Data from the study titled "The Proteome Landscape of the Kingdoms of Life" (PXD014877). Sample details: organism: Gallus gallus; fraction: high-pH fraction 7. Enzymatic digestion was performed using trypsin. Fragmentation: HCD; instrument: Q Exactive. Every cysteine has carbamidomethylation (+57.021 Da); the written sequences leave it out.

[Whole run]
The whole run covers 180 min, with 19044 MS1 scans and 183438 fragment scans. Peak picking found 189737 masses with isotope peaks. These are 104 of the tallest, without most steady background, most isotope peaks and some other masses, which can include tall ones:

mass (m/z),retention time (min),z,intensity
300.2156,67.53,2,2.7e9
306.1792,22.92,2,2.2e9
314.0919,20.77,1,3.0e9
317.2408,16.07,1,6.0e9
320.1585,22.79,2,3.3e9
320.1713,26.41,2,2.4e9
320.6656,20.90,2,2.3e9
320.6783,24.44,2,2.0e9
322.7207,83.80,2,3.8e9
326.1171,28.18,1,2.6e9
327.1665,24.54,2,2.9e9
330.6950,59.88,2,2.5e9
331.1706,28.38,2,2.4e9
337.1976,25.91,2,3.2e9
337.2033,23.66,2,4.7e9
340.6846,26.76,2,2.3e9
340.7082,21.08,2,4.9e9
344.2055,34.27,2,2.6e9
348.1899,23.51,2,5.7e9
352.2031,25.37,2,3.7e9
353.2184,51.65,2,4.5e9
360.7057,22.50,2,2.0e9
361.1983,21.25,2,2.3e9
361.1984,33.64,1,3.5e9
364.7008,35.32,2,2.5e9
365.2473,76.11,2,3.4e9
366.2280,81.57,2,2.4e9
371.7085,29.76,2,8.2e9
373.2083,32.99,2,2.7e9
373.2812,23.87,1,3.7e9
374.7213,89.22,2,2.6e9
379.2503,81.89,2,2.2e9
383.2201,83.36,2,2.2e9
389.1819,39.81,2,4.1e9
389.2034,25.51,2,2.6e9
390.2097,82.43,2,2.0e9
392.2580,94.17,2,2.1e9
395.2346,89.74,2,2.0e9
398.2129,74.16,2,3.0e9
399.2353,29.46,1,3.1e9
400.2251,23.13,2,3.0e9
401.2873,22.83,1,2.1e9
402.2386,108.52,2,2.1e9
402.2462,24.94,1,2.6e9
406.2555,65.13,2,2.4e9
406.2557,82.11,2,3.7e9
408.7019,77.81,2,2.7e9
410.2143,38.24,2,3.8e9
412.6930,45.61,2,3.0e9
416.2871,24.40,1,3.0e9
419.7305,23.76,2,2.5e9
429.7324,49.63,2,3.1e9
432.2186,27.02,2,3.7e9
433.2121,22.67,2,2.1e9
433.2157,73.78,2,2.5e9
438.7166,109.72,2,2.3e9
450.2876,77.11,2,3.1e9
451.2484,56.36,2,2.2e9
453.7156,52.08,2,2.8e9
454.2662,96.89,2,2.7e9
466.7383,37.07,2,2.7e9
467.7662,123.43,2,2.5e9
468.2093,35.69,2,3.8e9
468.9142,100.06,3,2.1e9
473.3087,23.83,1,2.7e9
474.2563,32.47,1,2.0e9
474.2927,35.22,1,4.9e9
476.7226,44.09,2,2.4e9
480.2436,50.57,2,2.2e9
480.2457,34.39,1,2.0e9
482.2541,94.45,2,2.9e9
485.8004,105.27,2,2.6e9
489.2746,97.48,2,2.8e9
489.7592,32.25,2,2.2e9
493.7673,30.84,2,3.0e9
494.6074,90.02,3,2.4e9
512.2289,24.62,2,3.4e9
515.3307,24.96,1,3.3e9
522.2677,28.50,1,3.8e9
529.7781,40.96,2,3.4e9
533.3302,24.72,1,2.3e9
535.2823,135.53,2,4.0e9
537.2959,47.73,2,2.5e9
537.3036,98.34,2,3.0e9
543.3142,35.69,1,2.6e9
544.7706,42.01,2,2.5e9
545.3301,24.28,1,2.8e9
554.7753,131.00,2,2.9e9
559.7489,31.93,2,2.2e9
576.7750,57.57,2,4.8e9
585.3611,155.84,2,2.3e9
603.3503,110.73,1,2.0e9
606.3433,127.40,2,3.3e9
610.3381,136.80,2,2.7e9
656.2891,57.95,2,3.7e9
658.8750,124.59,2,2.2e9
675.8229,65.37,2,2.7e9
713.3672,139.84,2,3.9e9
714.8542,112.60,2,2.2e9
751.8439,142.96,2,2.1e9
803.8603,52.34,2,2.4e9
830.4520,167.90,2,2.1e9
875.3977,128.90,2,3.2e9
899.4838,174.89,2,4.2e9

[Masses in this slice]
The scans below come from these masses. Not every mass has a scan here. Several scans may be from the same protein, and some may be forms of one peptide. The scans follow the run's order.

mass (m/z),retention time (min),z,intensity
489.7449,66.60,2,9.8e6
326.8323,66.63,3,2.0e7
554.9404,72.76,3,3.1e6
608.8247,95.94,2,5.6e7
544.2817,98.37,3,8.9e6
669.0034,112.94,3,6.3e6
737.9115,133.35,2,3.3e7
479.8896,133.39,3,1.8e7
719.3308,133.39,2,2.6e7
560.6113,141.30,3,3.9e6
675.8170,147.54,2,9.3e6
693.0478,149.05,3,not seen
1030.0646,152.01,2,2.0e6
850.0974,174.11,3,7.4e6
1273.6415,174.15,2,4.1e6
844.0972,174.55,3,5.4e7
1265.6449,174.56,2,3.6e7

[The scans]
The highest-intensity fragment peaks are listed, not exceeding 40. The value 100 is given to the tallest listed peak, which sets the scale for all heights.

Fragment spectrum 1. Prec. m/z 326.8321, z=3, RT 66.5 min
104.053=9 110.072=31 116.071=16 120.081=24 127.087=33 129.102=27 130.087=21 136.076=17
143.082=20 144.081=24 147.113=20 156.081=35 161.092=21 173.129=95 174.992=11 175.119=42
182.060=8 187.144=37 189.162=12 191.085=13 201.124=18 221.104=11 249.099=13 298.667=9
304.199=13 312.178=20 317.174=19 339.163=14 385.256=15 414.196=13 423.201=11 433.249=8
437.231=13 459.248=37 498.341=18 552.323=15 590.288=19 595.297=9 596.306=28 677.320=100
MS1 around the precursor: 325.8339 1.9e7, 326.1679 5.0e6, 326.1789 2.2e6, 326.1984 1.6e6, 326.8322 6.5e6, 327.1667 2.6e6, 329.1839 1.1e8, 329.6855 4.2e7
Candidates:
  TSISMFHR	0.99
Source protein: Sorting nexin-2 (SNX2, A0A8V0X9Z2)
Ion assignments: 175.119 y1, 312.178 y2, 459.248 y3, 590.288 y4, 677.320 y5, 339.163 y5^2+, 161.092 a2, 104.053 imm. M, 110.072 imm. H, 120.081 imm. F

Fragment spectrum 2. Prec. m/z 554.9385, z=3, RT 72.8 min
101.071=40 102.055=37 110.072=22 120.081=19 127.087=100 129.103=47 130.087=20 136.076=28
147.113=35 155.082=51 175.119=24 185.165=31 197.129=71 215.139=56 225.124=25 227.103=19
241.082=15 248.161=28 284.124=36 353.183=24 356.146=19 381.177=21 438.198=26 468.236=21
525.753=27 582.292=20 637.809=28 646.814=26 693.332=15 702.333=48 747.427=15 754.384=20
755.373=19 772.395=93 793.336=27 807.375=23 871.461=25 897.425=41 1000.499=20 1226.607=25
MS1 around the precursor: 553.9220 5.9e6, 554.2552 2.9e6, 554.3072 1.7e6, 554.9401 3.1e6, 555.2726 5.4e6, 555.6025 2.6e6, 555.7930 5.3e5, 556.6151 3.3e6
Candidates:
  ELQELDKDDESLTK	0.99
Source protein: Rho GDP dissociation inhibitor beta (ARHGDIB, F1NLT8)
Ion assignments: 147.113 y1, 248.161 y2, 807.375 y7, 468.236 y8^2+, 525.753 y9^2+, 582.292 y10^2+, 646.814 y11^2+, 129.103 y1-H2O, 130.087 y1-NH3, 637.809 y11-H2O^2+, 702.333 y12-NH3^2+, 225.124 b2-H2O, 353.183 b3-H2O, 102.055 a1, 215.139 a2, 101.071 imm. Q

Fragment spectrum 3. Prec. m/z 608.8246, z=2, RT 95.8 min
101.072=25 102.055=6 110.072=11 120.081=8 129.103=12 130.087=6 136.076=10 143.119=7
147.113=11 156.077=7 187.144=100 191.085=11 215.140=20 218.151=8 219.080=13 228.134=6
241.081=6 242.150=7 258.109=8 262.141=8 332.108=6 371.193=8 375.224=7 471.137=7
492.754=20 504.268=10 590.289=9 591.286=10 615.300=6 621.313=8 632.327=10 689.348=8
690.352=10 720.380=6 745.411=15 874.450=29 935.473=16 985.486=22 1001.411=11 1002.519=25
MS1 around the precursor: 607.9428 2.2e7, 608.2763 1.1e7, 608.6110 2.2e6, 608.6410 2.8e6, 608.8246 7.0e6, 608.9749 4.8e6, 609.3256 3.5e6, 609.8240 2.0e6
Candidates:
  TLQELQELDK	0.99
Source protein: Rho GDP dissociation inhibitor beta (ARHGDIB, F1NLT8)
Ion assignments: 147.113 y1, 262.141 y2, 375.224 y3, 504.268 y4, 632.327 y5, 745.411 y6, 874.450 y7, 1002.519 y8, 215.140 b2, 129.103 y1-H2O, 130.087 y1-NH3, 615.300 y5-NH3, 985.486 y8-NH3, 492.754 y8-H2O^2+, 187.144 a2, 242.150 internal-LQ, 258.109 internal-QE, 371.193 internal-LQE, 101.072 imm. Q, 102.055 imm. E

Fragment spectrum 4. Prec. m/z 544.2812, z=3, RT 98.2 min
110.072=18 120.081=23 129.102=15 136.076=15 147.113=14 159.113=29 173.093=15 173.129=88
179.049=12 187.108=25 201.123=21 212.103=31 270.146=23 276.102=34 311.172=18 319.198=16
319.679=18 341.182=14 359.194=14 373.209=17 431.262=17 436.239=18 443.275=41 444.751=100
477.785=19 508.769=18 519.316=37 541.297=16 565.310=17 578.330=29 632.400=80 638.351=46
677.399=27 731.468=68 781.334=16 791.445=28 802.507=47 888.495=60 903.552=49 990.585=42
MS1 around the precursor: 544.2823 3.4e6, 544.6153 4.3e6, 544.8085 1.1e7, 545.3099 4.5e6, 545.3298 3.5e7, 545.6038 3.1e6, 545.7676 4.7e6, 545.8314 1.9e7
Candidates:
  YM[+15.9949]HIGYIVPPAPEK	0.85
Source protein: Sorting nexin-2 (SNX2, A0A8V0X9Z2)
Ion assignments: 147.113 y1, 373.209 y3, 187.108 y3^2+, 541.297 y5, 638.351 y6, 319.679 y6^2+, 781.334 b6, 129.102 y1-H2O, 110.072 imm. H, 136.076 imm. Y

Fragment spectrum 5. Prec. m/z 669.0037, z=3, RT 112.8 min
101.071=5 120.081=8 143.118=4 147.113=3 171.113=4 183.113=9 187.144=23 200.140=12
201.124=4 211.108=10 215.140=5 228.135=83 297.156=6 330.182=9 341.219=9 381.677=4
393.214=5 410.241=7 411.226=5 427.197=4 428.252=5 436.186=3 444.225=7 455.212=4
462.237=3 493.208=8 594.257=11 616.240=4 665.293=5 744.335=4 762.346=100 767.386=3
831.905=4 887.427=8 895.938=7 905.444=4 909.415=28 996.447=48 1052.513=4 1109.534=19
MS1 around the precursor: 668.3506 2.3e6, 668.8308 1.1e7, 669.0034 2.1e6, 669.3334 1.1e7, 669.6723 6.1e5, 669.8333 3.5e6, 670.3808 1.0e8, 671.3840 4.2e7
Candidates:
  TLQELQELDKDDESLTK	0.90
Source protein: Rho GDP dissociation inhibitor beta (ARHGDIB, F1NLT8)
Ion assignments: 147.113 y1, 767.386 y13^2+, 831.905 y14^2+, 895.938 y15^2+, 215.140 b2, 887.427 y15-NH3^2+, 455.212 b4-NH3, 187.144 a2, 101.071 imm. Q

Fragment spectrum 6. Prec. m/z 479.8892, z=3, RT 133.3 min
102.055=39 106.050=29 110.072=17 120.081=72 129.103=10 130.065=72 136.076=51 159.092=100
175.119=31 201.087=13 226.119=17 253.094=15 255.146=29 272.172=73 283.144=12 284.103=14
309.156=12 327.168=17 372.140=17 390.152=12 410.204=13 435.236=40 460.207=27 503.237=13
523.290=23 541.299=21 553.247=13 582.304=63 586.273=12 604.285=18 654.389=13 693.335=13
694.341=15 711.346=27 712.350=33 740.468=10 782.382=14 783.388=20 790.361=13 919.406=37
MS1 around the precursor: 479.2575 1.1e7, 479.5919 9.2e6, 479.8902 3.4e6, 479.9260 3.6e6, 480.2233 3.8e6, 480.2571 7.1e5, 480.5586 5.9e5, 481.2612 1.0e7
Candidates:
  HDHLTWEWNLS	0.99
Source protein: Rho GDP dissociation inhibitor beta (ARHGDIB, F1NLT8)
Ion assignments: 106.050 y1, 253.094 b2, 390.152 b3, 503.237 b4, 604.285 b5, 790.361 b6, 919.406 b7, 460.207 b7^2+, 553.247 b8^2+, 372.140 b3-H2O, 586.273 b5-H2O, 102.055 imm. E, 110.072 imm. H, 159.092 imm. W

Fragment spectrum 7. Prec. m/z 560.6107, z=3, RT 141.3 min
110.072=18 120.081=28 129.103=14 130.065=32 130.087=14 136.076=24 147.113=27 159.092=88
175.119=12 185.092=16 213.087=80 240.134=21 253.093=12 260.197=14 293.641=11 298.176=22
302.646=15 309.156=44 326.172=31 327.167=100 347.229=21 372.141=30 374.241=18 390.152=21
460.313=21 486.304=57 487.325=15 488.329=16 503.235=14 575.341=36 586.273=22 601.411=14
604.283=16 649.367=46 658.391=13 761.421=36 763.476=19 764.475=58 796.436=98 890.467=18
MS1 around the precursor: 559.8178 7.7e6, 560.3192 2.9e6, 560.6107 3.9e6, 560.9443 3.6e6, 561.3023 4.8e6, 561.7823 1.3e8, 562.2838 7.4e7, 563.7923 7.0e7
Relative to scan 6, the neutral mass is about 242.16 Da heavier. Recurring here: scan 6's b2, b3, b4 and b5.
Candidates:
  HDHLTWEWN[+0.9840]LSIK	0.99
Source protein: Rho GDP dissociation inhibitor beta (ARHGDIB, F1NLT8)
Ion assignments: 147.113 y1, 260.197 y2, 347.229 y3, 460.313 y4, 575.341 y5, 761.421 y6, 890.467 y7, 253.093 b2, 390.152 b3, 503.235 b4, 604.283 b5, 302.646 b5^2+, 129.103 y1-H2O, 130.087 y1-NH3, 372.141 b3-H2O, 586.273 b5-H2O, 293.641 b5-H2O^2+, 110.072 imm. H, 159.092 imm. W

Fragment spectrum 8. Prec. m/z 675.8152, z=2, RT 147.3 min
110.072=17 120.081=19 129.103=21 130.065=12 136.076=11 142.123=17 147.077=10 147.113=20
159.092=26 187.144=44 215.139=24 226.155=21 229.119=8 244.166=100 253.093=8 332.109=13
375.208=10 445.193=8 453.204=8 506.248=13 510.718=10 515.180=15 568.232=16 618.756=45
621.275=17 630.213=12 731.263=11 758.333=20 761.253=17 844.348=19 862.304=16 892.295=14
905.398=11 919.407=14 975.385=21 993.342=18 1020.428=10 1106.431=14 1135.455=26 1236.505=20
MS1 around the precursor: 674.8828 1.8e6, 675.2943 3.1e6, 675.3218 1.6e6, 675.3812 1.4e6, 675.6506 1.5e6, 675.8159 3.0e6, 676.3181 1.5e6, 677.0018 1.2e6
Candidates:
  HDHLTWEWNL	0.45
Source protein: Rho GDP dissociation inhibitor beta (ARHGDIB, F1NLT8), if the peptide is right
Ion assignments: 253.093 b2, 919.407 b7, 229.119 y2-NH3, 110.072 imm. H, 159.092 imm. W

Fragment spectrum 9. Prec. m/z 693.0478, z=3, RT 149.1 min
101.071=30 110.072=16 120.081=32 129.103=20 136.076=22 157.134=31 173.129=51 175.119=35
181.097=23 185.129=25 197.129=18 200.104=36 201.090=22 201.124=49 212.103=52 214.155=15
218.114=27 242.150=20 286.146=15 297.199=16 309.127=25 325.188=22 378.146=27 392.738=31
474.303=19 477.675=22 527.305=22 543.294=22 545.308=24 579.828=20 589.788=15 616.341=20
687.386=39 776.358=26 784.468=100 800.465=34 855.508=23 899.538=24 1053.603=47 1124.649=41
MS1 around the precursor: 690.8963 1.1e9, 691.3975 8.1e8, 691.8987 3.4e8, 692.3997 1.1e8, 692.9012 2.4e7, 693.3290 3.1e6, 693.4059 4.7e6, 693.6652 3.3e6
Candidates:
  SLLGDGPVVADPTAPNVVVTR	0.90
Source protein: Rho GDP dissociation inhibitor beta (ARHGDIB, F1NLT8)
Ion assignments: 175.119 y1, 474.303 y4, 784.468 y7, 392.738 y7^2+, 855.508 y8, 1053.603 y10, 527.305 y10^2+, 201.124 b2, 173.129 a2

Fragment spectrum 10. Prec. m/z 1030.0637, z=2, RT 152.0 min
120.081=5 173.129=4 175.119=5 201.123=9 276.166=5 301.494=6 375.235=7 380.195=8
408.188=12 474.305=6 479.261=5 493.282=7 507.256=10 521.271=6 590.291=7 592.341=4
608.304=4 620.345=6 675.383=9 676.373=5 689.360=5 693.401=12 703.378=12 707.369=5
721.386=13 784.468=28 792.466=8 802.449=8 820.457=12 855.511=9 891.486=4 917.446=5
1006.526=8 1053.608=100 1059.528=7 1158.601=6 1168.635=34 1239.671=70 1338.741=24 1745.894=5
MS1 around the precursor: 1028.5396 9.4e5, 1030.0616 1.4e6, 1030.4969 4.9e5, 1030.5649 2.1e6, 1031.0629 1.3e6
Compared with scan 9, this peptide measures about 18.01 Da lighter. Recurring here: that scan's b2, y1, y4, y7, y8 and y10.
Candidates:
  SLLGD[-18.0106]GPVVADPTAPNVVVTR	0.85
Source protein: Rho GDP dissociation inhibitor beta (ARHGDIB, F1NLT8)
Ion assignments: 175.119 y1, 276.166 y2, 375.235 y3, 474.305 y4, 784.468 y7, 855.511 y8, 1053.608 y10, 1168.635 y11, 1239.671 y12, 620.345 y12^2+, 1338.741 y13, 201.123 b2, 721.386 b8, 820.457 b9, 891.486 b10, 1006.526 b11, 507.256 b6-H2O, 703.378 b8-H2O, 802.449 b9-H2O, 173.129 a2, 792.466 a9

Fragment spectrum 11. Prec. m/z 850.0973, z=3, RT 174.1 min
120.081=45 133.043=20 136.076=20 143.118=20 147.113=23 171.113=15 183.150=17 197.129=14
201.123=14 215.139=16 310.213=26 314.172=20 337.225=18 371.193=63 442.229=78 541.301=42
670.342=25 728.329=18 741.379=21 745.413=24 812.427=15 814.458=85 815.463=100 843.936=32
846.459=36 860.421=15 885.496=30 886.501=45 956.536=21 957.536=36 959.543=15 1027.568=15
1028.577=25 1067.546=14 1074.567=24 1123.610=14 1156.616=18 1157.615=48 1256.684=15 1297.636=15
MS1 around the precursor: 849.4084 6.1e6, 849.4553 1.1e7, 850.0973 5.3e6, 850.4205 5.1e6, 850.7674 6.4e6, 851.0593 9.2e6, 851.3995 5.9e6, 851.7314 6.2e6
Candidates:
  LTLVCDSAPGPITM[+15.9949]DLTGDLEALK as its M+2 isotope	0.90
Source protein: Rho GDP dissociation inhibitor beta (ARHGDIB, F1NLT8)
Ion assignments: 147.113 y1, 745.413 y7, 846.459 y8, 959.543 y9, 1074.567 y10, 843.936 y16^2+, 215.139 b2, 860.421 b8, 1157.615 y11-CH4SO, 197.129 b2-H2O, 310.213 b3-H2O, 133.043 imm. C(cam)

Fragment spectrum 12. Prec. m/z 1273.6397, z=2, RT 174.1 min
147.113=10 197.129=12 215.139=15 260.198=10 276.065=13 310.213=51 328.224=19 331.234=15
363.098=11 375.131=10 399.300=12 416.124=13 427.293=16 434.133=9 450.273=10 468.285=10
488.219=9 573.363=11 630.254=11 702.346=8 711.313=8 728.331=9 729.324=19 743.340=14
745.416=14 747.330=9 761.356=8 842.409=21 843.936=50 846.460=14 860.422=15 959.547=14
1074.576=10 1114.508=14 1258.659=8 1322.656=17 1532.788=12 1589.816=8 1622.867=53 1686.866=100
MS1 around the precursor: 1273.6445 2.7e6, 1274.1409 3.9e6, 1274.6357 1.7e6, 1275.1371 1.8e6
Candidates:
  LTLVCDSAPGPITM[+15.9949]DLTGDLEALK	0.99
Source protein: Rho GDP dissociation inhibitor beta (ARHGDIB, F1NLT8)
Ion assignments: 147.113 y1, 260.198 y2, 331.234 y3, 573.363 y5, 745.416 y7, 846.460 y8, 959.547 y9, 1074.576 y10, 1322.656 y12, 1532.788 y14, 1589.816 y15, 1686.866 y16, 843.936 y16^2+, 215.139 b2, 328.224 b3, 427.293 b4, 702.346 b6, 860.422 b8, 1258.659 y12-CH4SO, 1622.867 y16-CH4SO, 197.129 b2-H2O, 310.213 b3-H2O, 842.409 b8-H2O, 399.300 a4, 276.065 internal-CD, 363.098 internal-CDS, 434.133 internal-CDSA, 488.219 internal-LVCD

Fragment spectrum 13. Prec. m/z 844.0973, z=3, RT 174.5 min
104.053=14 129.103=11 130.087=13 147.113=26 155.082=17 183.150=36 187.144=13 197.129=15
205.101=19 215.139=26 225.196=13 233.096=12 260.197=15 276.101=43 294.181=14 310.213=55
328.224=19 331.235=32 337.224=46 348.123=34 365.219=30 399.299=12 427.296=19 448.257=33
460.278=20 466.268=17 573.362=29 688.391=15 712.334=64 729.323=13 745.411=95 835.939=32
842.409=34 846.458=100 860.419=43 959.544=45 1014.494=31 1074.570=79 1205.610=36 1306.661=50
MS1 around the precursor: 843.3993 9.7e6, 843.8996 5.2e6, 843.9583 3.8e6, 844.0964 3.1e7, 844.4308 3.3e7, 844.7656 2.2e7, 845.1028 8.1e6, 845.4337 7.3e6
Compared with scan 12, this peptide measures about 15.99 Da lighter. Recurring here: scan 12's y1, y2, y3, y5, y7, y8, y9 and y10. Shifted by that mass, divided by the ion's charge: that scan's y12 to 1306.661, y16^2+ to 835.939.
Candidates:
  LTLVCDSAPGPITMDLTGDLEALK	0.99
Source protein: Rho GDP dissociation inhibitor beta (ARHGDIB, F1NLT8)
Ion assignments: 147.113 y1, 260.197 y2, 331.235 y3, 460.278 y4, 573.362 y5, 688.391 y6, 745.411 y7, 846.458 y8, 959.544 y9, 1074.570 y10, 1205.610 y11, 1306.661 y12, 835.939 y16^2+, 215.139 b2, 328.224 b3, 427.296 b4, 860.419 b8, 1014.494 b10, 129.103 y1-H2O, 130.087 y1-NH3, 197.129 b2-H2O, 310.213 b3-H2O, 842.409 b8-H2O, 187.144 a2, 399.299 a4, 155.082 internal-PG, 205.101 internal-TM-CO, 233.096 internal-TM, 348.123 internal-TMD, 365.219 internal-PGPI, 466.268 internal-PGPIT, 104.053 imm. M

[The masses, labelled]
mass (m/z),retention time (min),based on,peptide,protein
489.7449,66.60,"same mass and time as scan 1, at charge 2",TSISMFHR,SNX2
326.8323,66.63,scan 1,TSISMFHR,SNX2
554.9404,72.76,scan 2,ELQELDKDDESLTK,ARHGDIB
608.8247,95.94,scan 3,TLQELQELDK,ARHGDIB
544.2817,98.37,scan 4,YM[+15.9949]HIGYIVPPAPEK,SNX2
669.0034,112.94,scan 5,TLQELQELDKDDESLTK,ARHGDIB
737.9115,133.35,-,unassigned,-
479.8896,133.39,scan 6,HDHLTWEWNLS,ARHGDIB
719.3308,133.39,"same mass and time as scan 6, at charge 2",HDHLTWEWNLS,ARHGDIB
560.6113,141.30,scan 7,HDHLTWEWN[+0.9840]LSIK,ARHGDIB
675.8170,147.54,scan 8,HDHLTWEWNL (only a guess),"ARHGDIB, if the peptide is right"
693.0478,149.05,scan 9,SLLGDGPVVADPTAPNVVVTR,ARHGDIB
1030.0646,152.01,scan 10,SLLGD[-18.0106]GPVVADPTAPNVVVTR,ARHGDIB
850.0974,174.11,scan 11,LTLVCDSAPGPITM[+15.9949]DLTGDLEALK as its M+2 isotope,ARHGDIB
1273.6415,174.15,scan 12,LTLVCDSAPGPITM[+15.9949]DLTGDLEALK,ARHGDIB
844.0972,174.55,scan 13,LTLVCDSAPGPITMDLTGDLEALK,ARHGDIB
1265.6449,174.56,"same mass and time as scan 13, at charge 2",LTLVCDSAPGPITMDLTGDLEALK,ARHGDIB

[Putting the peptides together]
- Scans 1 and 4: 2 peptides of Sorting nexin-2 (SNX2, A0A8V0X9Z2). These scans cover residues 167-174 and 197-210 of its 528 residues.
- Scans 2, 3, 5, 6, 7, 9, 10, 11, 12 and 13: 7 peptides of Rho GDP dissociation inhibitor beta (ARHGDIB, F1NLT8). These scans cover residues 30-46, 50-94 and 183-195 of its 200 residues. Scan 8 may belong here too.